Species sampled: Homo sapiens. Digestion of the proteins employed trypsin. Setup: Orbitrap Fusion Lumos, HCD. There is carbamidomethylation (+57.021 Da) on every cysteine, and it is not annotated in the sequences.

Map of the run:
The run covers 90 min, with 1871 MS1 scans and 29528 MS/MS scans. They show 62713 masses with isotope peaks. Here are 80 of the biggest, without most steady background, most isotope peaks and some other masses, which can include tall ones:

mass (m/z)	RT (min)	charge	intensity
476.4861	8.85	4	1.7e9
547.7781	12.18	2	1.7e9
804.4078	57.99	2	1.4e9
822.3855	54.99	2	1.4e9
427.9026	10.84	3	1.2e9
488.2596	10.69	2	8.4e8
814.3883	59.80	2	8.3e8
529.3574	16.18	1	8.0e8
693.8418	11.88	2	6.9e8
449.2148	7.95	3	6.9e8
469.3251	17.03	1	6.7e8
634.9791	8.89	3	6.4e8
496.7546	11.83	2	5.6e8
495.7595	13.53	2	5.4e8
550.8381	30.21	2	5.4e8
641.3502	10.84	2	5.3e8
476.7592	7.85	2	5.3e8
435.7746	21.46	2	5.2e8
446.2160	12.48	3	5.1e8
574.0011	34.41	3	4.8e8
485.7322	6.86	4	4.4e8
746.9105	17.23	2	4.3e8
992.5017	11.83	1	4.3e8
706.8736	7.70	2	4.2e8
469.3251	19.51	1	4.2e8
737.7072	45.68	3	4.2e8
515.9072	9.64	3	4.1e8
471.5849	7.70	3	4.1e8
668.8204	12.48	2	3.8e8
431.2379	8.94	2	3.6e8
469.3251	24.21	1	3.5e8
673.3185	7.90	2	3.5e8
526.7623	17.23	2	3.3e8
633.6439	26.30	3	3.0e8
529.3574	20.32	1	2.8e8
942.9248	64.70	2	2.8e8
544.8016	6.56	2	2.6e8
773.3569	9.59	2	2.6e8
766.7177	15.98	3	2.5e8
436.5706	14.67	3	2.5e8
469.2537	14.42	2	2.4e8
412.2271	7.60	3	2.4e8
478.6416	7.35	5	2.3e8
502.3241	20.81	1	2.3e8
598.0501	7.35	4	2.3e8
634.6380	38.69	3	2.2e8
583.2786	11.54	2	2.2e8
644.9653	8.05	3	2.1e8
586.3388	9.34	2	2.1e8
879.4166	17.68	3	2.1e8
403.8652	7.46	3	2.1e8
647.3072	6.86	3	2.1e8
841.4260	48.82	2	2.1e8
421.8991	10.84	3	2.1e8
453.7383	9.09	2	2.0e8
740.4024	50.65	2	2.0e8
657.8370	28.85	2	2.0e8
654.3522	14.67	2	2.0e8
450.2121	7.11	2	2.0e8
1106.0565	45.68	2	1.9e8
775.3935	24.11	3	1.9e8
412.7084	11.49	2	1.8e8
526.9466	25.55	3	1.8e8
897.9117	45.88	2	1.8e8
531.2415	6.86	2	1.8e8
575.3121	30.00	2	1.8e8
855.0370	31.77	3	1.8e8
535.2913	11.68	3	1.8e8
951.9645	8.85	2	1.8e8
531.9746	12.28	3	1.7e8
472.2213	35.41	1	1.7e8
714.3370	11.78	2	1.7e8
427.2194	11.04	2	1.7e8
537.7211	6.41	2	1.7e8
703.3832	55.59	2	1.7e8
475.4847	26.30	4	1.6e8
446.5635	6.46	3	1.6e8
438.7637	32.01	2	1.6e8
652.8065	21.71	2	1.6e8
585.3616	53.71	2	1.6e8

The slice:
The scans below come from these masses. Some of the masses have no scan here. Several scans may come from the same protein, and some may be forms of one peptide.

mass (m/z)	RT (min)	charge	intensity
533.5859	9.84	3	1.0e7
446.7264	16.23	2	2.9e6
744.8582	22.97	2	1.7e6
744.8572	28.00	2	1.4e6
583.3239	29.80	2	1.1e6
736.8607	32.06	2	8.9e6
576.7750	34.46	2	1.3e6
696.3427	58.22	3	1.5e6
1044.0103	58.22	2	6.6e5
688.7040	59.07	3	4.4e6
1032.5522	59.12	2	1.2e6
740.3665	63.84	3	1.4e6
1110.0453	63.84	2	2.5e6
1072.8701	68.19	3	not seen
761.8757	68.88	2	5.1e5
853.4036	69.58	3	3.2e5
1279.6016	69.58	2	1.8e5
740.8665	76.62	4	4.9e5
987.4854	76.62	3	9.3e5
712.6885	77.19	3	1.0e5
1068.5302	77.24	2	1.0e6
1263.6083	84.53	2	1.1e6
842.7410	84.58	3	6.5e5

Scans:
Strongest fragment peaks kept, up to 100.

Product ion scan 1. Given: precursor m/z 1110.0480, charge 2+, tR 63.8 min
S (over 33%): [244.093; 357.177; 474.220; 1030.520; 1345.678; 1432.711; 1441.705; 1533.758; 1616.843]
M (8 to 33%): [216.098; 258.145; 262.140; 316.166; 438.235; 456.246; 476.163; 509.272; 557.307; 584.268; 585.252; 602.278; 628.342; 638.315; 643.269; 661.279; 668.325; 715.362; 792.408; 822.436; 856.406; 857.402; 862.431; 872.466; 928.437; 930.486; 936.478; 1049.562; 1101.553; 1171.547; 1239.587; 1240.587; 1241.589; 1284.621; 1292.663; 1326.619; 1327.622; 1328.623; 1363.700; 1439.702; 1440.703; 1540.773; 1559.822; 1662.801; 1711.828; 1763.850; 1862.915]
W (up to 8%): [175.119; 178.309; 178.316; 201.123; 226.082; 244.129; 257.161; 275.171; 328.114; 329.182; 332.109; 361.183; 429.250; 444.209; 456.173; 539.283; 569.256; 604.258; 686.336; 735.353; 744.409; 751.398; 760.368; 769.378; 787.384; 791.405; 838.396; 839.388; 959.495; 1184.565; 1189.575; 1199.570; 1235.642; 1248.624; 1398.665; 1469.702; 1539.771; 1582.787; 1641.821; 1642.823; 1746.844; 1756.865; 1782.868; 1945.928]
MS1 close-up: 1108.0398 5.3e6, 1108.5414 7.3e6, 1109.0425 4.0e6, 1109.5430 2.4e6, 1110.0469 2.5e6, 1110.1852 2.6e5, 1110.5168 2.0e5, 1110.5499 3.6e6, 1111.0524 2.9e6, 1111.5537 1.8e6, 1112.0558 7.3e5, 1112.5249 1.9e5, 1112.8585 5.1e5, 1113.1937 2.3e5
Sequence: NEIVTETSPFAPAFLQPDDK (99%)
Protein: Microtubule-associated protein 2 (MAP2, P11137)
Peak identities: {"int(VT)": 201.123, "a_2": 216.098, "b_2-H2O": 226.082, "b_2": 244.093, "y_2-H2O": 244.129, "y_2": 262.140, "int(PFA)": 316.166, "int(PDD)": 328.114, "a_3": 329.182, "b_3": 357.177, "int(PAFL)": 429.250, "b_4-H2O": 438.235, "int(QPDD)": 456.173, "b_4": 456.246, "y_4": 474.220, "b_5-H2O": 539.283, "int(PAFLQ)": 557.307, "y_5-H2O": 584.268, "y_5-NH3": 585.252, "y_5": 602.278, "b_6-H2O": 668.325, "b_6": 686.336, "y_6": 715.362, "b_7-H2O": 769.378, "b_7": 787.384, "b_8-H2O": 856.406, "y_7": 862.431, "y_9": 1030.520, "y_10": 1101.553, "b_11": 1189.575, "y_11": 1248.624, "y_12": 1345.678, "y_13": 1432.711, "y_14": 1533.758, "y_15": 1662.801, "y_16": 1763.850, "y_17": 1862.915}

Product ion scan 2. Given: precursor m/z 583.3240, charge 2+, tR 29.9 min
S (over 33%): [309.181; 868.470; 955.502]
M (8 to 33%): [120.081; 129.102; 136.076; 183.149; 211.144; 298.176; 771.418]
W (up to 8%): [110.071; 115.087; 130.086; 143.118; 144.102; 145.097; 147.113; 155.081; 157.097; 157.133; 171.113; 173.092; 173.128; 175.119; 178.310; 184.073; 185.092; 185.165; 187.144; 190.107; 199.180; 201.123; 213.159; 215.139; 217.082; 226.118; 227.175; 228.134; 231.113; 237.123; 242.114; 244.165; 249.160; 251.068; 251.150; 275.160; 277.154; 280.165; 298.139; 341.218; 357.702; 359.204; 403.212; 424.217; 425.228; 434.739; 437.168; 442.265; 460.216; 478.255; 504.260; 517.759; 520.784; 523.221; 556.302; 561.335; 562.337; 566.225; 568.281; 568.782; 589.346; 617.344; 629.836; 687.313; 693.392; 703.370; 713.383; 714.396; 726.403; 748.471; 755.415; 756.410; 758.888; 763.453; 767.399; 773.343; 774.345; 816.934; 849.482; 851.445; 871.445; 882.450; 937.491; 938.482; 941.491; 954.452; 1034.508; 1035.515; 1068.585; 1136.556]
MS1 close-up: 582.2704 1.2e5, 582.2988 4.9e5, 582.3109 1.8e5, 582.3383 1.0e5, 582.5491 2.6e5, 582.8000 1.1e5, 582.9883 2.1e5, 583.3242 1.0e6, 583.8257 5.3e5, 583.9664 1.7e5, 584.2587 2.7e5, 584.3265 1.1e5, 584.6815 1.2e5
Sequence: PISPGPLTPMR (99%)
Protein: Microtubule-associated protein 2 (MAP2, P11137)
Peak identities: {"int(PG)": 155.081, "int(SP-CO)": 157.097, "int(IS-CO)": 173.128, "y_1": 175.119, "a_2": 183.149, "int(SP)": 185.092, "int(LT-CO)": 187.144, "int(IS)": 201.123, "b_2": 211.144, "int(LT)": 215.139, "int(SPG)": 242.114, "b_3-H2O": 280.165, "b_3": 298.176, "y_6 2+": 357.702, "y_3": 403.212, "y_8 2+": 434.739, "y_9 2+": 478.255, "y_4": 504.260, "y_5": 617.344, "y_6": 714.396, "y_7": 771.418, "y_8-NH3": 851.445, "y_8": 868.470, "y_9-H2O": 937.491, "y_9-NH3": 938.482, "y_9": 955.502, "y_10": 1068.585}

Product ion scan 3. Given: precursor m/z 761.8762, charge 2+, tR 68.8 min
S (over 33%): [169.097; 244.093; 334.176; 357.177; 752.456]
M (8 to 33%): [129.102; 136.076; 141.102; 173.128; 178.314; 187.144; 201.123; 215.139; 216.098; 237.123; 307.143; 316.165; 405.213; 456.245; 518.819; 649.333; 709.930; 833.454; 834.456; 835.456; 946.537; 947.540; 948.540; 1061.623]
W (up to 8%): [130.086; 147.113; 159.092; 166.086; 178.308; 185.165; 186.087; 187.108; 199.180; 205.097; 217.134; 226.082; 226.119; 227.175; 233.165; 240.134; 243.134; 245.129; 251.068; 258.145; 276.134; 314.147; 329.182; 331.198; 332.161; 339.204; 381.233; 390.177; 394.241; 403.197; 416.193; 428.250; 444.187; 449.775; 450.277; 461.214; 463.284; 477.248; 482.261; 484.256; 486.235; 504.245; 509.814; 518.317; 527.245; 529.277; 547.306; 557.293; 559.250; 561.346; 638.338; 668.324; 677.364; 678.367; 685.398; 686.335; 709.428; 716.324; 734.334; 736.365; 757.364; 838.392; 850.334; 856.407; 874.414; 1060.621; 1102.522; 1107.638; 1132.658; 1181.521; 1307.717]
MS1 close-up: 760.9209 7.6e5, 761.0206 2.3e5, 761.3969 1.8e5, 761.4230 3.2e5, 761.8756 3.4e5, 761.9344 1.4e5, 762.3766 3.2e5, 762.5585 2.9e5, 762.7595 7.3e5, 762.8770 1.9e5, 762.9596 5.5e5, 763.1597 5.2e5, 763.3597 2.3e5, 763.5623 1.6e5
Relative to scan 1, this peptide measures about 696.34 Da lighter. The peaks in common include scan 1's b_2, b_3, b_4 and b_6. Shifted by that mass: scan 1's y_7 to 166.086 (y_1 here), y_9 to 334.176 (y_3 here), y_10 to 405.213 (y_4 here), y_12 to 649.333 (y_6 here), y_13 to 736.365 (y_7 here).
Sequence: NEIVTETSPFAPAF (99%)
Protein: Microtubule-associated protein 2 (MAP2, P11137)
Peak identities: {"y_1": 166.086, "a_2": 216.098, "b_2-H2O": 226.082, "y_2": 237.123, "int(APA)": 240.134, "b_2": 244.093, "int(SPF-H2O)": 314.147, "y_3-H2O": 316.165, "a_3": 329.182, "int(SPF)": 332.161, "y_3": 334.176, "b_3": 357.177, "int(SPFA)": 403.197, "y_4": 405.213, "a_4": 428.250, "b_4": 456.245, "int(PFAPA)": 484.256, "b_5": 557.293, "y_6": 649.333, "b_6-H2O": 668.324, "b_6": 686.335, "y_7": 736.365, "b_8-H2O": 856.407, "b_8": 874.414}

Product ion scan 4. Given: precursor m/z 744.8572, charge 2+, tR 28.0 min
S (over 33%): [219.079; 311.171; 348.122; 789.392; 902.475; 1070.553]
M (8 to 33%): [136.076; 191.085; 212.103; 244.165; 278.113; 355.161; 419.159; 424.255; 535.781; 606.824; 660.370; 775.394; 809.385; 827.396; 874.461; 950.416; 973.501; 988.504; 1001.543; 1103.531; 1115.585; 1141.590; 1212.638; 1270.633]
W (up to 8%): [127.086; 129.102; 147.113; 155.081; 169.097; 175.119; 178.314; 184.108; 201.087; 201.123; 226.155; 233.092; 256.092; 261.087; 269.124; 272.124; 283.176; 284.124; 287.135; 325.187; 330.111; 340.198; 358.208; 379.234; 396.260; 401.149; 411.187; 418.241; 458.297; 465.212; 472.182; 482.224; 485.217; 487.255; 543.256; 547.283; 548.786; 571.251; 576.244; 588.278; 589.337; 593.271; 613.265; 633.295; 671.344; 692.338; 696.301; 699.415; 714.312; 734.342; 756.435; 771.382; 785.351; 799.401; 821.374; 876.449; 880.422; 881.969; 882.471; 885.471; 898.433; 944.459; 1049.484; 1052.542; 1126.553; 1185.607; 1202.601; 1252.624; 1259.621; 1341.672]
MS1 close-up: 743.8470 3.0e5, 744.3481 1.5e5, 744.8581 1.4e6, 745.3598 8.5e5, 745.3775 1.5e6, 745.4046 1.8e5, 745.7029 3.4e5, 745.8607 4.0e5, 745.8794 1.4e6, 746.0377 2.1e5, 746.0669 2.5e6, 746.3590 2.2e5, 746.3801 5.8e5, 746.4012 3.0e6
Sequence: M[Oxidation]AEAPPSEAMTLPK (99%)
Protein: Microtubule-associated protein 2 (MAP2, P11137)
Peak identities: {"y_1-H2O": 129.102, "y_1": 147.113, "b_2-CH4SO": 155.081, "a_2": 191.085, "b_2": 219.079, "y_2-H2O": 226.155, "y_2": 244.165, "int(AEA)": 272.124, "b_3-CH4SO": 284.124, "b_3-H2O": 330.111, "b_3": 348.122, "b_4-CH4SO": 355.161, "b_4-H2O": 401.149, "int(PPSE)": 411.187, "b_4": 419.159, "y_4": 458.297, "int(PPSEA)": 482.224, "y_9 2+": 487.255, "y_10 2+": 535.781, "y_5": 589.337, "b_6": 613.265, "y_6": 660.370, "y_13 2+": 671.344, "y_8": 876.449, "y_9": 973.501, "y_10-H2O": 1052.542, "y_10": 1070.553, "y_11": 1141.590, "y_12-H2O": 1252.624, "y_12": 1270.633, "y_13": 1341.672}
Looks chimeric with: AGTGVDNVDLEAATR (2+), giving y_1 175.119, b_4 287.135, y_4 418.241, y_5 547.283, y_7 775.394, y_8 874.461, y_9 988.504, y_10 1103.531, y_11 1202.601, y_12 1259.621

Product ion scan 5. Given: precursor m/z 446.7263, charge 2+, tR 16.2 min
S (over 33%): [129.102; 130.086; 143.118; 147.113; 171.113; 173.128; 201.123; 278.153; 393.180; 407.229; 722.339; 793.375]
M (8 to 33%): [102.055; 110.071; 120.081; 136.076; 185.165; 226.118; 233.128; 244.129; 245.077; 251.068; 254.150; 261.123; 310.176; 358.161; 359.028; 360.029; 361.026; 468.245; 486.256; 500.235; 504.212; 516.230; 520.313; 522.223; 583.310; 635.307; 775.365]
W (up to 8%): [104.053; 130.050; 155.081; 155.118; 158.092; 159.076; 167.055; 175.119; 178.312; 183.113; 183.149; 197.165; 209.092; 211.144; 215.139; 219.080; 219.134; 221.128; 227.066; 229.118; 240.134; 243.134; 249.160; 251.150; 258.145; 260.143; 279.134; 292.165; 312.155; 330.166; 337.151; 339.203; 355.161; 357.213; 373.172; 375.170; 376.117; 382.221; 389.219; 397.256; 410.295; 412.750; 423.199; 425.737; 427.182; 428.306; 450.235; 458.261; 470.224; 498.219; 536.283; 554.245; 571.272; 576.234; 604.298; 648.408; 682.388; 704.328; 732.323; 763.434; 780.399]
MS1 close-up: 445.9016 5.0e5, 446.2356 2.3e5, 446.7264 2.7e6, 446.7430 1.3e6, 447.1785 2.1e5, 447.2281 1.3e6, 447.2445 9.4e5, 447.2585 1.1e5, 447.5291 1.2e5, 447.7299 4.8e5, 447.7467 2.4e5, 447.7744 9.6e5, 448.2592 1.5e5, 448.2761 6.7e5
Sequence: VASLEDMK (99%)
Protein: Microtubule-associated protein 2 (MAP2, P11137)
Peak identities: {"immonium E": 102.055, "immonium M": 104.053, "y_1-H2O": 129.102, "y_1-NH3": 130.086, "a_2": 143.118, "y_1": 147.113, "int(AS)": 159.076, "b_2": 171.113, "int(SL-CO)": 173.128, "int(SL-H2O)": 183.113, "int(SL)": 201.123, "int(LE-CO)": 215.139, "int(ED-H2O)": 227.066, "b_3-H2O": 240.134, "int(LE)": 243.134, "int(ED)": 245.077, "b_3": 258.145, "y_2-H2O": 260.143, "y_2-NH3": 261.123, "y_2": 278.153, "int(SLE-H2O)": 312.155, "int(SLE)": 330.166, "int(LED)": 358.161, "y_3-H2O": 375.170, "int(EDM)": 376.117, "y_3": 393.180, "y_4-H2O": 504.212, "y_4": 522.223, "y_5": 635.307, "y_6-H2O": 704.328, "y_6": 722.339, "y_7-H2O": 775.365, "y_7": 793.375}

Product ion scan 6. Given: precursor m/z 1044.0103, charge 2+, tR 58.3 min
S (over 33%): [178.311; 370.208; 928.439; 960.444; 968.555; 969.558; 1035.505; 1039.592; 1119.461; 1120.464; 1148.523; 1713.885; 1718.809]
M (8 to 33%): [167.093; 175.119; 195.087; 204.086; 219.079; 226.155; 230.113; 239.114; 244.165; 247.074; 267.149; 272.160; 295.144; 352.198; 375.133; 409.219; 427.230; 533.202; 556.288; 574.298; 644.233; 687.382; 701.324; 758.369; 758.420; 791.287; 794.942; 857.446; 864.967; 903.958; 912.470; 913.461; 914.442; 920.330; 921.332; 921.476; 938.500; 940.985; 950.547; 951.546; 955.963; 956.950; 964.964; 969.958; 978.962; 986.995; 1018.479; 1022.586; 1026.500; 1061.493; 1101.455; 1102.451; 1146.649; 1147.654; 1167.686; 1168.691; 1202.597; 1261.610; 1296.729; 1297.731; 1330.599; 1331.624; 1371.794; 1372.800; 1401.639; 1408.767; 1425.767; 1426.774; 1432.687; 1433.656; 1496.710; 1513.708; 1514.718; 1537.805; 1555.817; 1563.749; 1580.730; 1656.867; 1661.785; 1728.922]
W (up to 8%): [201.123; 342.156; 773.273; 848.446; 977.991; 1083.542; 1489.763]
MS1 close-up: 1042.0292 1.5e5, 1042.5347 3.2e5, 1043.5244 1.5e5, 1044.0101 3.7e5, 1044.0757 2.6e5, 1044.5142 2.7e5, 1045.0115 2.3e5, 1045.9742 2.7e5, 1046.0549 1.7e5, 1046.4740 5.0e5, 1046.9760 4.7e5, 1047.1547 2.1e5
Sequence: DMQGTEEEKAPLALFGHTL (99%)
Protein: Microtubule-associated protein 2 (MAP2, P11137)
Peak identities: {"a_2": 219.079, "b_2": 247.074, "int(FGH)": 342.156, "y_3-H2O": 352.198, "y_3": 370.208, "b_3": 375.133, "y_4-H2O": 409.219, "y_4": 427.230, "b_5": 533.202, "y_5-H2O": 556.288, "y_5": 574.298, "b_6-H2O": 644.233, "y_6": 687.382, "y_7": 758.420, "b_7-H2O": 773.273, "b_7": 791.287, "y_17-NH3 2+": 912.470, "b_8": 920.330, "b_8 isotope": 921.332, "y_9-H2O": 950.547, "y_9-H2O isotope": 951.546, "y_9": 968.555, "y_9 isotope": 969.558, "y_18-NH3 2+": 977.991, "y_10": 1039.592, "b_10-H2O": 1101.455, "b_10": 1119.461, "b_10 isotope": 1120.464, "y_11": 1167.686, "y_12": 1296.729, "y_13": 1425.767, "b_14": 1513.708}

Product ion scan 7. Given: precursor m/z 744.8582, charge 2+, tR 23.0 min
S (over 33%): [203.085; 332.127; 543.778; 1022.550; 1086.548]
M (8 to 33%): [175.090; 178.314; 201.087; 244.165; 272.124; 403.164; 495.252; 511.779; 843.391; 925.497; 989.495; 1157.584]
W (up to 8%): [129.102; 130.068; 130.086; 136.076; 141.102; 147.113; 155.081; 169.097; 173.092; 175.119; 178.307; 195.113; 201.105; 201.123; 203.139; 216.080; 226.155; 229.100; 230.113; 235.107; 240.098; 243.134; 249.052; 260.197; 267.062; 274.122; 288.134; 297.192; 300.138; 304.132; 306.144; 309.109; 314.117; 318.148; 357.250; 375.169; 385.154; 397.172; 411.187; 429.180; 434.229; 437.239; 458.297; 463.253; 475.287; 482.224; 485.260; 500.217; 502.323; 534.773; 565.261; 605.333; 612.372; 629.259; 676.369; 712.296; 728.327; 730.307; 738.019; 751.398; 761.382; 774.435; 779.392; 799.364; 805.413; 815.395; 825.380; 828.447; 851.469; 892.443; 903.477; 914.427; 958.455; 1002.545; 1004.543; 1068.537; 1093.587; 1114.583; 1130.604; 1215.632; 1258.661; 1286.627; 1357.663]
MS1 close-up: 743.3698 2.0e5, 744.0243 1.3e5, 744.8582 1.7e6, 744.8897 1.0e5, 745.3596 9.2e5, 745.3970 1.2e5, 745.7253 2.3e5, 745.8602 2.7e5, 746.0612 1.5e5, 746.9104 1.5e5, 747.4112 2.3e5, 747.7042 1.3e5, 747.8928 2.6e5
The same precursor as scan 4, but 5 min earlier. A modification may sit on another residue here, which would move the fragments between the two sites. The peaks in common include scan 4's y_1, y_2 and y_4.
Sequence: MAEAPPSEAM[Oxidation]TLPK (99%)
Protein: Microtubule-associated protein 2 (MAP2, P11137)
Peak identities: {"y_1-H2O": 129.102, "y_1-NH3": 130.086, "int(AP-CO)": 141.102, "y_1": 147.113, "int(AP)": 169.097, "int(AE-CO)": 173.092, "a_2": 175.090, "int(PP)": 195.113, "int(AE)": 201.087, "b_2": 203.085, "y_2-H2O": 226.155, "y_2": 244.165, "int(AEA)": 272.124, "a_3": 304.132, "b_3-H2O": 314.117, "b_3": 332.127, "y_3": 357.250, "a_4": 375.169, "b_4-H2O": 385.154, "b_4": 403.164, "int(PPSE)": 411.187, "y_4": 458.297, "y_9-CH4SO 2+": 463.253, "int(PPSEA)": 482.224, "y_9 2+": 495.252, "b_5": 500.217, "y_10-CH4SO 2+": 511.779, "y_10-H2O 2+": 534.773, "y_10 2+": 543.778, "y_5": 605.333, "y_6-CH4SO": 612.372, "int(PPSEAM[Oxidation])": 629.259, "y_6": 676.369, "y_7": 805.413, "y_8-CH4SO": 828.447, "y_8": 892.443, "y_9-CH4SO": 925.497, "y_9": 989.495, "y_10-CH4SO": 1022.550, "y_10-H2O": 1068.537, "y_10": 1086.548, "y_11-CH4SO": 1093.587, "y_11": 1157.584, "y_12": 1286.627, "y_13": 1357.663}

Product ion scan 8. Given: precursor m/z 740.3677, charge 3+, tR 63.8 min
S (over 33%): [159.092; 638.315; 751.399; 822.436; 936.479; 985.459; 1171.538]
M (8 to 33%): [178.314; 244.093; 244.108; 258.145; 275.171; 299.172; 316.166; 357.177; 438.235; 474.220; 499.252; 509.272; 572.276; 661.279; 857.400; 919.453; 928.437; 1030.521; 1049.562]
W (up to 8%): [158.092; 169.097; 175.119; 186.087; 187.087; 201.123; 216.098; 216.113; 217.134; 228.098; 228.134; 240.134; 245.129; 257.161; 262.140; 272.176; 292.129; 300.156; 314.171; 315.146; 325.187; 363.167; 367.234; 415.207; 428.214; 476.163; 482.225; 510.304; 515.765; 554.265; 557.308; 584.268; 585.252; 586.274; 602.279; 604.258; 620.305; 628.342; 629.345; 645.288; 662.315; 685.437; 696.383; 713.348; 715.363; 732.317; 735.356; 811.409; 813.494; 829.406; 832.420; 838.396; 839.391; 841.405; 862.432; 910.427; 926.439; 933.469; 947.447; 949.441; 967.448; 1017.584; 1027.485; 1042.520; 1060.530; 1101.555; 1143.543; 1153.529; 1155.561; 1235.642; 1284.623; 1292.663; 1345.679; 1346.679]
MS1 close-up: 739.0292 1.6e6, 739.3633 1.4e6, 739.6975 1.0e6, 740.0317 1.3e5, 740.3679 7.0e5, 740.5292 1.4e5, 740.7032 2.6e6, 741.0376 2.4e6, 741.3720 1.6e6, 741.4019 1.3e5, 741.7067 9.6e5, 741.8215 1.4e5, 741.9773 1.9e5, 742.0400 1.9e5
The same neutral mass as scan 1, at another charge and at about the same time. The peaks in common include that scan's y_2, y_4, y_5, y_6, y_7, y_9, y_10 and y_12.
Sequence: NEIVTETSPFAPAFLQPDDK (99%)
Protein: Microtubule-associated protein 2 (MAP2, P11137)
Peak identities: {"a_2": 216.098, "b_2": 244.093, "y_2": 262.140, "b_3": 357.177, "b_4-H2O": 438.235, "y_4": 474.220, "y_9 2+": 515.765, "y_5-H2O": 584.268, "y_5-NH3": 585.252, "y_5": 602.279, "y_6": 715.363, "y_7": 862.432, "y_8": 933.469, "y_9": 1030.521, "y_10": 1101.555, "y_12": 1345.679, "y_12 isotope": 1346.679}

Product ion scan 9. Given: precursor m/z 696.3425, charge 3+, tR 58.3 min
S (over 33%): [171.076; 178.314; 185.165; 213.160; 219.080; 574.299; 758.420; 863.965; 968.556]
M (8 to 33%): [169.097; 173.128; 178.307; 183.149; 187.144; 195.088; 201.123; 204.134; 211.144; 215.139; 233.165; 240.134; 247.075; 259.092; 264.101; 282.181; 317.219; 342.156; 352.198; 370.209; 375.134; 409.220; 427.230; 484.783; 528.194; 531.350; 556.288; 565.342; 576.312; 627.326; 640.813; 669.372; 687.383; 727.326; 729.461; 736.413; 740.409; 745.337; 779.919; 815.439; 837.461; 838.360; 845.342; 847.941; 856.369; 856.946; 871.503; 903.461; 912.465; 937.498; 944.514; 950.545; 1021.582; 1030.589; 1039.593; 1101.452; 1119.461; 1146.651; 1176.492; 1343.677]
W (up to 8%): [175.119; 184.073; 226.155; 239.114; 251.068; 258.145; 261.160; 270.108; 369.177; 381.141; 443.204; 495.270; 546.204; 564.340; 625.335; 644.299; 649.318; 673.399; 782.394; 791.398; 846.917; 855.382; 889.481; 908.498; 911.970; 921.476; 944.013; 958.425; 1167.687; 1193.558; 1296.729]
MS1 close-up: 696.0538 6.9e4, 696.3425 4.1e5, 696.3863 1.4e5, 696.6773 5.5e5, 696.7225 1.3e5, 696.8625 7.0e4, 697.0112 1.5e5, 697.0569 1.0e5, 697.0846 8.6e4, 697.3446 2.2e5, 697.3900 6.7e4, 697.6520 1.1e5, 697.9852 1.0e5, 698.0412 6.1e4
The same neutral mass as scan 6, in a different charge state and at about the same time. Recurring here: scan 6's y_4, y_5, y_6, y_7, y_9, y_10, y_11 and y_12.
Sequence: DMQGTEEEKAPLALFGHTL (99%)
Protein: Microtubule-associated protein 2 (MAP2, P11137)
Peak identities: {"int(AP)": 169.097, "int(PL-CO)": 183.149, "int(GH)": 195.088, "int(PL)": 211.144, "y_2-H2O": 215.139, "a_2": 219.080, "int(LF-CO)": 233.165, "int(HT)": 239.114, "int(EK-H2O)": 240.134, "b_2": 247.075, "int(EK)": 258.145, "int(EE)": 259.092, "int(LF)": 261.160, "int(APL)": 282.181, "int(FGH)": 342.156, "y_3-H2O": 352.198, "y_3": 370.209, "b_3": 375.134, "y_4-H2O": 409.220, "y_4": 427.230, "int(FGHT)": 443.204, "y_9 2+": 484.783, "y_5-H2O": 556.288, "y_5": 574.299, "y_6-H2O": 669.372, "y_6": 687.383, "y_7-H2O": 740.409, "y_7": 758.420, "y_16-H2O 2+": 847.941, "y_16 2+": 856.946, "y_8": 871.503, "y_17-H2O 2+": 911.970, "y_17-NH3 2+": 912.465, "y_9-H2O": 950.545, "y_9": 968.556, "y_10-H2O": 1021.582, "y_10": 1039.593, "b_10-H2O": 1101.452, "b_10": 1119.461, "y_11": 1167.687, "y_12": 1296.729}

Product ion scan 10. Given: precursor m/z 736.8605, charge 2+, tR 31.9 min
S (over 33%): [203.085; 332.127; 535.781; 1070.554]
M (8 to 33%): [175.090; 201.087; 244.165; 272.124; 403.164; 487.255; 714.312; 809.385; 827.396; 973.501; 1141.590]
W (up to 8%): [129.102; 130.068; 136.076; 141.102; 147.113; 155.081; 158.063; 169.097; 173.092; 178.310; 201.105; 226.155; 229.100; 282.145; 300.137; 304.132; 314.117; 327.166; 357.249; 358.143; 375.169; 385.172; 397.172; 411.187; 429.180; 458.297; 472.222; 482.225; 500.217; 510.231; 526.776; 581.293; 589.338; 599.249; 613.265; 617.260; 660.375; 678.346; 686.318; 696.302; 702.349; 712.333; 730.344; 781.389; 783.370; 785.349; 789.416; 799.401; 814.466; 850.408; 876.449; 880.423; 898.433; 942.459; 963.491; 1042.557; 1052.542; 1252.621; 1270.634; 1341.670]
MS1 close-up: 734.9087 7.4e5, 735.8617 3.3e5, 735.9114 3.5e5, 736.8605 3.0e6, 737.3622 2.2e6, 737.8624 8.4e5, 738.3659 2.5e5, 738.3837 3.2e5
Compared with scan 4, the neutral mass is about 15.99 Da lighter. Shared peaks include scan 4's y_8, y_9, y_9 2+, y_10, y_10 2+, y_11, y_12 and y_13. Shifted by that mass: scan 4's b_2 to 203.085, b_3 to 332.127, b_4 to 403.164.
Sequence: MAEAPPSEAMTLPK (99%)
Protein: Microtubule-associated protein 2 (MAP2, P11137)
Peak identities: {"y_1-H2O": 129.102, "int(AP-CO)": 141.102, "y_1": 147.113, "int(AP)": 169.097, "int(AE-CO)": 173.092, "a_2": 175.090, "int(AE)": 201.087, "b_2": 203.085, "y_2-H2O": 226.155, "y_2": 244.165, "int(AEA)": 272.124, "int(PPS)": 282.145, "a_3": 304.132, "b_3-H2O": 314.117, "b_3": 332.127, "y_3": 357.249, "a_4": 375.169, "int(PSEA)": 385.172, "b_4": 403.164, "int(PPSE)": 411.187, "y_4": 458.297, "a_5": 472.222, "int(PPSEA)": 482.225, "y_9 2+": 487.255, "b_5": 500.217, "y_10-H2O 2+": 526.776, "y_10 2+": 535.781, "y_5": 589.338, "int(PPSEAM)": 613.265, "int(PSEAMT)": 617.260, "y_6": 660.375, "y_7": 789.416, "y_8": 876.449, "y_9": 973.501, "y_10-H2O": 1052.542, "y_10": 1070.554, "y_11": 1141.590, "y_12-H2O": 1252.621, "y_12": 1270.634, "y_13": 1341.670}

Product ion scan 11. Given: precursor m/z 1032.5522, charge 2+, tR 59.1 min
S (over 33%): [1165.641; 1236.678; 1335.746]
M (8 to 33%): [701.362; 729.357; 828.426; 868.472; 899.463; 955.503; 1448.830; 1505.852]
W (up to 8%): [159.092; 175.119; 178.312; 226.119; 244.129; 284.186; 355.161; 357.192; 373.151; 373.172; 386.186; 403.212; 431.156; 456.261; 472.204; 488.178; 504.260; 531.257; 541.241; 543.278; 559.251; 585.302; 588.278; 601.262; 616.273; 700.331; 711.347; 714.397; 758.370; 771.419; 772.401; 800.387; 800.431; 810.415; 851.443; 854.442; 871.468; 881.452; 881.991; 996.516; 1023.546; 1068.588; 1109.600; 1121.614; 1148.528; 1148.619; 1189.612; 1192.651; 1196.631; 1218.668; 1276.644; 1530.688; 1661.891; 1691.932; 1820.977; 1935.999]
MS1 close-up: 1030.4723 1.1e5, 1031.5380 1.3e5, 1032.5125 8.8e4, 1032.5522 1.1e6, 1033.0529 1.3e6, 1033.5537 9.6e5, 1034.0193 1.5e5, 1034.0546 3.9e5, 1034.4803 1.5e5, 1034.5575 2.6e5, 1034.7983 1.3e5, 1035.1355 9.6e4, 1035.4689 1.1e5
Compared with scan 2, this peptide measures about 898.46 Da heavier. The peaks in common include scan 2's y_1, y_3, y_4, y_6, y_7, y_8, y_9 and y_10. Shifted by that mass: scan 2's b_2 to 1109.600 (b_10 here), b_3 to 1196.631 (b_11 here).
Sequence: KDEWGLVAPISPGPLTPMR (99%)
Protein: Microtubule-associated protein 2 (MAP2, P11137)
Peak identities: {"immonium W": 159.092, "y_1": 175.119, "b_2-H2O": 226.119, "b_2": 244.129, "b_3-H2O": 355.161, "int(WGL)": 357.192, "int(EWG)": 373.151, "b_3": 373.172, "y_3-NH3": 386.186, "y_3": 403.212, "int(DEW)": 431.156, "int(WGLV)": 456.261, "int(DEWG)": 488.178, "y_4": 504.260, "a_4": 531.257, "b_4-H2O": 541.241, "b_4": 559.251, "a_5": 588.278, "b_5": 616.273, "a_6": 701.362, "b_6-H2O": 711.347, "y_6": 714.397, "b_6": 729.357, "y_7": 771.419, "a_7": 800.431, "b_7-H2O": 810.415, "b_7": 828.426, "y_8-NH3": 851.443, "y_8": 868.472, "b_17-NH3 2+": 871.468, "b_8-H2O": 881.452, "b_8": 899.463, "y_9": 955.503, "b_9": 996.516, "parent-H2O 2+": 1023.546, "y_10": 1068.588, "b_10": 1109.600, "y_11-NH3": 1148.619, "y_11": 1165.641, "b_11": 1196.631, "y_12-H2O": 1218.668, "y_12": 1236.678, "y_13": 1335.746, "y_14": 1448.830, "y_15": 1505.852, "b_16": 1661.891, "y_16": 1691.932, "y_17": 1820.977, "y_18": 1935.999}

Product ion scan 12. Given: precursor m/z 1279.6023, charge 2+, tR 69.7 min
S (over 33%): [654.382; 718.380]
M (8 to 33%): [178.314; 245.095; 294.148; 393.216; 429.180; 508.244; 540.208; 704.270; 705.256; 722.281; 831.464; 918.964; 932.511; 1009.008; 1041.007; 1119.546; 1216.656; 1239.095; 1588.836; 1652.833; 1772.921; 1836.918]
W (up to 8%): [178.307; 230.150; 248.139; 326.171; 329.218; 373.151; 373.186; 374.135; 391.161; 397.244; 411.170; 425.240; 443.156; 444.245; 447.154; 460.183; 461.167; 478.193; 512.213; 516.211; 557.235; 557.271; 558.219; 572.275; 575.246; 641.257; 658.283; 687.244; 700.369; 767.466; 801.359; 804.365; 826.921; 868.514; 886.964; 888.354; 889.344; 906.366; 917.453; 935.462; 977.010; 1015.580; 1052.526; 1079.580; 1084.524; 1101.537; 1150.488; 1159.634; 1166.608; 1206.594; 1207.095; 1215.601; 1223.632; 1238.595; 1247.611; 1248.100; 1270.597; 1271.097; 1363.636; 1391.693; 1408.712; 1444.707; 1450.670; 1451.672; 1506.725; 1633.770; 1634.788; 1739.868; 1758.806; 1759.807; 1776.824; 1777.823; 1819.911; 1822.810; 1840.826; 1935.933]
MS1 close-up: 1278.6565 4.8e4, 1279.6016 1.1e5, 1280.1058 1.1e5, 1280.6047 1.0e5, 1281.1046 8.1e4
Sequence: QFDSPM[Oxidation]PSPFQGGSFTLPLDVM[Oxidation]K (99%)
Protein: Microtubule-associated protein 2 (MAP2, P11137)
Peak identities: {"y_2-CH4SO": 230.150, "int(PM[Oxidation])": 245.095, "a_2": 248.139, "y_2": 294.148, "int(PLD)": 326.171, "y_3-CH4SO": 329.218, "b_3-H2O": 373.151, "int(PFQ)": 373.186, "b_3-NH3": 374.135, "b_3": 391.161, "y_3": 393.216, "int(PLDV)": 425.240, "int(SPM[Oxidation]P)": 429.180, "y_4-CH4SO": 444.245, "int(DSPM[Oxidation])": 447.154, "b_4-H2O": 460.183, "b_4-NH3": 461.167, "b_4": 478.193, "y_4": 508.244, "b_5-H2O": 557.235, "int(PSPFQ)": 557.271, "b_5-NH3": 558.219, "int(PLDVM[Oxidation])": 572.275, "b_5": 575.246, "y_6-CH4SO": 654.382, "b_6-CH4SO": 658.283, "y_6-H2O": 700.369, "b_6-H2O": 704.270, "b_6-NH3": 705.256, "y_6": 718.380, "b_6": 722.281, "y_7-CH4SO": 767.466, "y_15 2+": 826.921, "y_7": 831.464, "y_8-CH4SO": 868.514, "y_17-CH4SO 2+": 886.964, "b_8-H2O": 888.354, "b_8-NH3": 889.344, "b_8": 906.366, "y_17 2+": 918.964, "y_8": 932.511, "y_19-CH4SO 2+": 1009.008, "y_9-CH4SO": 1015.580, "y_19 2+": 1041.007, "y_20-CH4SO 2+": 1052.526, "y_9": 1079.580, "y_20 2+": 1084.524, "b_10": 1150.488, "y_11-CH4SO": 1159.634, "y_10": 1166.608, "y_12-CH4SO": 1216.656, "y_11": 1223.632, "parent-H2O 2+": 1270.597, "parent-NH3 2+": 1271.097, "y_13-NH3": 1391.693, "y_13": 1408.712, "y_15-CH4SO": 1588.836, "y_15": 1652.833, "y_16": 1739.868, "y_17-CH4SO": 1772.921, "b_17-CH4SO": 1776.824, "b_17-CH4SO isotope": 1777.823, "b_17-H2O": 1822.810, "y_17": 1836.918, "b_17": 1840.826}

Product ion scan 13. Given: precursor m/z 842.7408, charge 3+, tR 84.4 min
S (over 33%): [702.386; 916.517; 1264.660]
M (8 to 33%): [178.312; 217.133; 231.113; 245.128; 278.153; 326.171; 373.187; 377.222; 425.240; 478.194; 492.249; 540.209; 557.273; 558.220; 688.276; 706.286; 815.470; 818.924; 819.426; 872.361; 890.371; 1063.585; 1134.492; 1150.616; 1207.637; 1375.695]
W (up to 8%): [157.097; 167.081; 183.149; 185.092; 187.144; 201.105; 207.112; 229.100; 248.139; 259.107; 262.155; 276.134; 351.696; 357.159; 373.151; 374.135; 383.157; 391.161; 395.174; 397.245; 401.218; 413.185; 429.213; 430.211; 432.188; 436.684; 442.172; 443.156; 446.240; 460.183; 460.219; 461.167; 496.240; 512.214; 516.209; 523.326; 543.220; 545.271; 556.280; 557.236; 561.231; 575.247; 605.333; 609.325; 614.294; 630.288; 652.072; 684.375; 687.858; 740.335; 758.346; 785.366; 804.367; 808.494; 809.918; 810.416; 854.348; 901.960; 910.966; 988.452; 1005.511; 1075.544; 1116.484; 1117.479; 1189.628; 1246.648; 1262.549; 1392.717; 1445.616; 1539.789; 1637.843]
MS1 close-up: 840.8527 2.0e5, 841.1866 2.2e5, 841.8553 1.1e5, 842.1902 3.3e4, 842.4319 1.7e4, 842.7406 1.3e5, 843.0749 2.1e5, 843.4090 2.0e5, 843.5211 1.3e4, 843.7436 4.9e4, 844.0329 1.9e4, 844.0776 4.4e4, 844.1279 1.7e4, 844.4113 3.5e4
Relative to scan 12, this peptide measures about 31.99 Da lighter. Shared peaks include scan 12's b_3, b_4 and b_5.
Sequence: QFDSPMPSPFQGGSFTLPLDVMK (99%)
Protein: Microtubule-associated protein 2 (MAP2, P11137)
Peak identities: {"int(SP-CO)": 157.097, "int(SP-H2O)": 167.081, "int(SP)": 185.092, "int(PM-CO)": 201.105, "int(PF-CO)": 217.133, "int(PM)": 229.100, "int(PF)": 245.128, "a_2": 248.139, "b_2-NH3": 259.107, "b_2": 276.134, "y_2": 278.153, "int(PLD)": 326.171, "y_6 2+": 351.696, "b_3-H2O": 373.151, "int(PFQ)": 373.187, "b_3-NH3": 374.135, "y_3": 377.222, "b_3": 391.161, "int(SPMP)": 413.185, "int(PLDV)": 425.240, "int(PSPF)": 429.213, "int(PFQG)": 430.211, "b_4-H2O": 460.183, "int(SPFQ)": 460.219, "b_4-NH3": 461.167, "b_4": 478.194, "y_4": 492.249, "int(PLDVM)": 556.280, "b_5-H2O": 557.236, "int(PSPFQ)": 557.273, "b_5-NH3": 558.220, "b_5": 575.247, "y_5": 605.333, "int(PSPFQG)": 614.294, "y_6-H2O": 684.375, "y_13-H2O 2+": 687.858, "b_6-H2O": 688.276, "y_6": 702.386, "b_6": 706.286, "y_15-H2O 2+": 809.918, "y_15-NH3 2+": 810.416, "y_7": 815.470, "y_15 2+": 818.924, "y_15 2+ isotope": 819.426, "b_8-H2O": 872.361, "b_8": 890.371, "y_17-H2O 2+": 901.960, "y_17 2+": 910.966, "y_8": 916.517, "y_9": 1063.585, "b_10-H2O": 1116.484, "b_10": 1134.492, "y_10": 1150.616, "y_11-H2O": 1189.628, "y_11": 1207.637, "y_12-H2O": 1246.648, "b_11": 1262.549, "y_12": 1264.660, "y_13-NH3": 1375.695, "y_13": 1392.717, "b_14-H2O": 1445.616, "y_14": 1539.789}

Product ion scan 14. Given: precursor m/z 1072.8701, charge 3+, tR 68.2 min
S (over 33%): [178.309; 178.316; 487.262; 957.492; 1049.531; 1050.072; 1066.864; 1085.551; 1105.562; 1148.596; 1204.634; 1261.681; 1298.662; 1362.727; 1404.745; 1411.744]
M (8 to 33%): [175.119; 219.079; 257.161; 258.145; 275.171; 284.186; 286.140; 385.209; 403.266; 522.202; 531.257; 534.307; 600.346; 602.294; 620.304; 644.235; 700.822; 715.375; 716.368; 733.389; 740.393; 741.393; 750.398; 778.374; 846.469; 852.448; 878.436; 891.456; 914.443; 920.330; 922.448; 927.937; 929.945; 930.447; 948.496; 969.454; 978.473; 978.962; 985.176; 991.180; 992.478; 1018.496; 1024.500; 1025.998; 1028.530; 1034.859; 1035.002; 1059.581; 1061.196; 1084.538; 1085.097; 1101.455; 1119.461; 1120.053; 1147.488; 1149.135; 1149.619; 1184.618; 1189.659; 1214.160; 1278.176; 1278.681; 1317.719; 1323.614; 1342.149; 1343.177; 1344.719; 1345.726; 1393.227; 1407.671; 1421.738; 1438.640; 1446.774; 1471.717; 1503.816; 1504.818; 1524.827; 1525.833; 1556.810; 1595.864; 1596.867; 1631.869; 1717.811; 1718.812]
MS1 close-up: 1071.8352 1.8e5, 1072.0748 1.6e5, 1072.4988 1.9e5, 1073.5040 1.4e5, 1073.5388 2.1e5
Compared with scan 6, this peptide measures about 1129.58 Da heavier. The peaks in common include scan 6's b_8 and b_10. Shifted by that mass: scan 6's y_4 to 1556.810 (y_14 here).
Sequence: DMQGTEEEKAPLALFGHTLVASLEDMKQK (99%)
Protein: Microtubule-associated protein 2 (MAP2, P11137)
Peak identities: {"a_2": 219.079, "y_2-H2O": 257.161, "y_2-NH3": 258.145, "y_2": 275.171, "y_3": 403.266, "y_4": 534.307, "b_6-H2O": 644.235, "b_13 2+": 700.822, "y_13-H2O 2+": 741.393, "y_13 2+": 750.398, "y_6": 778.374, "y_15 2+": 852.448, "y_7": 891.456, "b_8": 920.330, "b_17 2+": 927.937, "b_18-H2O 2+": 969.454, "b_19-H2O 2+": 1025.998, "b_19 2+": 1035.002, "y_9": 1049.531, "parent-H2O 3+": 1066.864, "b_20 2+": 1084.538, "y_20 2+": 1085.097, "b_10-H2O": 1101.455, "b_10": 1119.461, "b_21 2+": 1120.053, "y_10": 1148.596, "y_21 2+": 1149.135, "y_11": 1261.681, "y_23 2+": 1278.176, "y_23 2+ isotope": 1278.681, "b_25 2+": 1342.149, "y_12-H2O": 1344.719, "y_12-H2O isotope": 1345.726, "y_12": 1362.727, "y_25 2+": 1393.227, "b_26 2+": 1407.671, "y_26 2+": 1421.738, "b_27 2+": 1471.717, "y_14": 1556.810, "b_16": 1717.811, "b_16 isotope": 1718.812}
Looks chimeric with: GIDVQQVSLVINYDLPTNR (2+), giving y_1 175.119, b_3 286.140, b_4 385.209, y_4 487.262, y_5 600.346, y_6 715.375, b_7 740.393, y_7 878.436, y_8 992.478, y_9 1105.562, y_10 1204.634, y_11 1317.719, y_12 1404.745, y_13 1503.816, y_14 1631.869

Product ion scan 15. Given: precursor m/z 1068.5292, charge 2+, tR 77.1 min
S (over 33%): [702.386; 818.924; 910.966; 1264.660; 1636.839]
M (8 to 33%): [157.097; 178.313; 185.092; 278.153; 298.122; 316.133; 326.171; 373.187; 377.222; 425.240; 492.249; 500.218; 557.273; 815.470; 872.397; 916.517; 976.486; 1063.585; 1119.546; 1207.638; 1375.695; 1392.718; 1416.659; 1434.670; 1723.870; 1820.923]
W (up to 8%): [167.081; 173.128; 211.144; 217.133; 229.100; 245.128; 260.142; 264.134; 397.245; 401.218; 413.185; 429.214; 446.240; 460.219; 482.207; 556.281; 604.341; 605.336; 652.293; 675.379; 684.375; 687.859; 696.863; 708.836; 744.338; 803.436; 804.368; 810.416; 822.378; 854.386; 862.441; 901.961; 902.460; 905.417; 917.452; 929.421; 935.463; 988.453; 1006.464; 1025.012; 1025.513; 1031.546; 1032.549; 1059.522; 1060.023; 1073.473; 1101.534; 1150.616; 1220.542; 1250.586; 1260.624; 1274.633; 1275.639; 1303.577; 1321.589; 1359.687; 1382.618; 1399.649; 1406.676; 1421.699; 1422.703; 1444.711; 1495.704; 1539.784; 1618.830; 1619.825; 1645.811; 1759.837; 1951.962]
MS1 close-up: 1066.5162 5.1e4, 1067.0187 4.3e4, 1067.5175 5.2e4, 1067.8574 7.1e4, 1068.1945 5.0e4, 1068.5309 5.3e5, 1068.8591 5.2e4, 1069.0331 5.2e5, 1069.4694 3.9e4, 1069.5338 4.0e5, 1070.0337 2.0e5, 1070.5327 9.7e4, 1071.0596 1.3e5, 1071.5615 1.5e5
Compared with scan 13, this peptide measures about 390.16 Da lighter. The peaks in common include that scan's y_9, y_10, y_11, y_12, y_13, y_14, y_15 2+ and y_17 2+. Shifted by that mass: scan 13's b_5 to 185.092 (b_2 here), b_6 to 316.133 (b_3 here), b_8 to 500.218 (b_5 here), b_10 to 744.338 (b_7 here), b_11 to 872.397 (b_8 here).
Sequence: SPMPSPFQGGSFTLPLDVMK (99%)
Protein: Microtubule-associated protein 2 (MAP2, P11137)
Peak identities: {"a_2": 157.097, "b_2-H2O": 167.081, "b_2": 185.092, "int(LP)": 211.144, "int(PF-CO)": 217.133, "int(PM)": 229.100, "int(PF)": 245.128, "y_2-H2O": 260.142, "y_2": 278.153, "b_3-H2O": 298.122, "b_3": 316.133, "int(PLD)": 326.171, "int(PFQ)": 373.187, "y_3": 377.222, "b_4": 413.185, "int(PLDV)": 425.240, "int(PSPF)": 429.214, "int(SPFQ)": 460.219, "b_5-H2O": 482.207, "y_4": 492.249, "b_5": 500.218, "int(PLDVM)": 556.281, "int(PSPFQ)": 557.273, "y_5": 605.336, "y_6-H2O": 684.375, "y_13-H2O 2+": 687.859, "y_13 2+": 696.863, "y_6": 702.386, "b_7": 744.338, "y_15-NH3 2+": 810.416, "y_7": 815.470, "y_15 2+": 818.924, "b_8-H2O": 854.386, "y_16 2+": 862.441, "b_8": 872.397, "y_17-H2O 2+": 901.961, "y_17-NH3 2+": 902.460, "y_17 2+": 910.966, "y_8": 916.517, "b_9": 929.421, "y_18 2+": 976.486, "y_19 2+": 1025.012, "y_19 2+ isotope": 1025.513, "parent-H2O 2+": 1059.522, "parent-NH3 2+": 1060.023, "y_9": 1063.585, "b_11": 1073.473, "y_10": 1150.616, "y_11": 1207.638, "b_12": 1220.542, "y_12": 1264.660, "b_13-H2O": 1303.577, "b_13": 1321.589, "y_13-NH3": 1375.695, "y_13": 1392.718, "a_14": 1406.676, "b_14-H2O": 1416.659, "b_14": 1434.670, "y_14": 1539.784, "y_15-H2O": 1618.830, "y_15-NH3": 1619.825, "y_15": 1636.839, "y_16": 1723.870, "b_17": 1759.837, "y_17": 1820.923, "y_18": 1951.962}

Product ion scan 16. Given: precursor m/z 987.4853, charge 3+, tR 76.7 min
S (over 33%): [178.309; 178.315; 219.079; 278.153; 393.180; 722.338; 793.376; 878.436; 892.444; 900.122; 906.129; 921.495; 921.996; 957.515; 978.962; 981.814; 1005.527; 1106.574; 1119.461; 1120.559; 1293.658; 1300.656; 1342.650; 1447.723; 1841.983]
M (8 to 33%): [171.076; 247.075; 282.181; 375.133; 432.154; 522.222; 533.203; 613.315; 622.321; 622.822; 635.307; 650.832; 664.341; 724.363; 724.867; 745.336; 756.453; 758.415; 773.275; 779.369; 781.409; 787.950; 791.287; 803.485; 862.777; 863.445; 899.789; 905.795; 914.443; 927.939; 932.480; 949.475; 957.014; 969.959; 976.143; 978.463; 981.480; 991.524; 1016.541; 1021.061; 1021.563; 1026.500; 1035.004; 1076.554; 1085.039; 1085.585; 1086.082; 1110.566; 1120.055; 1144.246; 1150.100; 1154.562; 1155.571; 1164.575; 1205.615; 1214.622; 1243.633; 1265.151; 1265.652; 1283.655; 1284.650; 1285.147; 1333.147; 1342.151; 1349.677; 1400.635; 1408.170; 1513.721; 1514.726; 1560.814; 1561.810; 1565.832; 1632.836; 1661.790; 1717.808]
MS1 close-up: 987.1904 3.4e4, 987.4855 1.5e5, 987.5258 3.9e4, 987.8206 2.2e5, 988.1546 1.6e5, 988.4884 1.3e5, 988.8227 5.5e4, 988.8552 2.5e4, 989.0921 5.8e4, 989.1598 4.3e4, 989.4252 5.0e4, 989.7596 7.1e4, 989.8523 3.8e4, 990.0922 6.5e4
Against scan 14, the neutral mass is about 256.15 Da lighter. Recurring here: that scan's b_10, b_16, b_17 2+, b_19 2+, b_21 2+ and b_25 2+. Moved by the same mass: scan 14's y_4 to 278.153 (y_2 here), y_6 to 522.222 (y_4 here), y_7 to 635.307 (y_5 here), y_9 to 793.376 (y_7 here), y_10 to 892.444 (y_8 here).
Sequence: DMQGTEEEKAPLALFGHTLVASLEDMK (99%)
Protein: Microtubule-associated protein 2 (MAP2, P11137)
Peak identities: {"a_2": 219.079, "b_2": 247.075, "y_2": 278.153, "int(APL)": 282.181, "b_3": 375.133, "y_3": 393.180, "b_4": 432.154, "y_4": 522.222, "b_5": 533.203, "y_11-H2O 2+": 613.315, "y_11 2+": 622.321, "y_11 2+ isotope": 622.822, "y_5": 635.307, "y_12 2+": 650.832, "y_6": 722.338, "y_13 2+": 724.363, "y_13 2+ isotope": 724.867, "b_7-H2O": 773.275, "b_7": 791.287, "y_7": 793.376, "y_24 3+": 862.777, "y_8": 892.444, "y_17 2+": 921.495, "y_17 2+ isotope": 921.996, "b_17 2+": 927.939, "y_18 2+": 957.014, "y_18 2+ isotope": 957.515, "b_18 2+": 978.463, "b_18 2+ isotope": 978.962, "parent-H2O 3+": 981.480, "parent-NH3 3+": 981.814, "y_9": 1005.527, "y_19 2+": 1021.061, "y_19 2+ isotope": 1021.563, "b_19-NH3 2+": 1026.500, "b_19 2+": 1035.004, "y_20 2+": 1085.585, "y_20 2+ isotope": 1086.082, "y_10": 1106.574, "b_10": 1119.461, "b_21 2+": 1120.055, "y_21 2+": 1150.100, "b_22-H2O 2+": 1154.562, "y_22-H2O 2+": 1205.615, "y_22 2+": 1214.622, "y_11": 1243.633, "y_23 2+": 1265.151, "y_23 2+ isotope": 1265.652, "y_24-NH3 2+": 1285.147, "y_24 2+": 1293.658, "y_12": 1300.656, "b_25-H2O 2+": 1333.147, "b_25 2+": 1342.151, "b_25 2+ isotope": 1342.650, "b_13": 1400.635, "y_13": 1447.723, "b_14": 1513.721, "b_14 isotope": 1514.726, "y_14": 1560.814, "y_14 isotope": 1561.810, "b_16": 1717.808, "y_17": 1841.983}

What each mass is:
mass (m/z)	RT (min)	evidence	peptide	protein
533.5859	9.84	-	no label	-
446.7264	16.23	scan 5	VASLEDMK	MAP2
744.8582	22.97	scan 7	MAEAPPSEAM[Oxidation]TLPK	MAP2
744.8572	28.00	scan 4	M[Oxidation]AEAPPSEAMTLPK	MAP2
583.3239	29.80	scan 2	PISPGPLTPMR	MAP2
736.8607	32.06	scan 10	MAEAPPSEAMTLPK	MAP2
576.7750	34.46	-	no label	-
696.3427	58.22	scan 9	DMQGTEEEKAPLALFGHTL	MAP2
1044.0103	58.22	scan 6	DMQGTEEEKAPLALFGHTL	MAP2
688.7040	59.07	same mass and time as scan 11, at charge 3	KDEWGLVAPISPGPLTPMR	MAP2
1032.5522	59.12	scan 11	KDEWGLVAPISPGPLTPMR	MAP2
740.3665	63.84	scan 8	NEIVTETSPFAPAFLQPDDK	MAP2
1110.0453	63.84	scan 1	NEIVTETSPFAPAFLQPDDK	MAP2
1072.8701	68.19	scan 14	DMQGTEEEKAPLALFGHTLVASLEDMKQK	MAP2
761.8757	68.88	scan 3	NEIVTETSPFAPAF	MAP2
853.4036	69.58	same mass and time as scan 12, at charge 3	QFDSPM[Oxidation]PSPFQGGSFTLPLDVM[Oxidation]K	MAP2
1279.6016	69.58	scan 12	QFDSPM[Oxidation]PSPFQGGSFTLPLDVM[Oxidation]K	MAP2
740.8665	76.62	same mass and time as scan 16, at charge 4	DMQGTEEEKAPLALFGHTLVASLEDMK	MAP2
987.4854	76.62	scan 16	DMQGTEEEKAPLALFGHTLVASLEDMK	MAP2
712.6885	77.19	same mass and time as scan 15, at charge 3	SPMPSPFQGGSFTLPLDVMK	MAP2
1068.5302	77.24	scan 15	SPMPSPFQGGSFTLPLDVMK	MAP2
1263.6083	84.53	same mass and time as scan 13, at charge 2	QFDSPMPSPFQGGSFTLPLDVMK	MAP2
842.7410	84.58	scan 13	QFDSPMPSPFQGGSFTLPLDVMK	MAP2

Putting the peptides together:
- Scans 1, 2, 3, 4, 5, 6, 7, 8, 9, 10, 11, 12, 13, 14, 15 and 16: 11 peptides of Microtubule-associated protein 2 (MAP2, P11137). These scans cover residues 212-240, 275-293, 308-350 and 379-392 of its 1827 residues.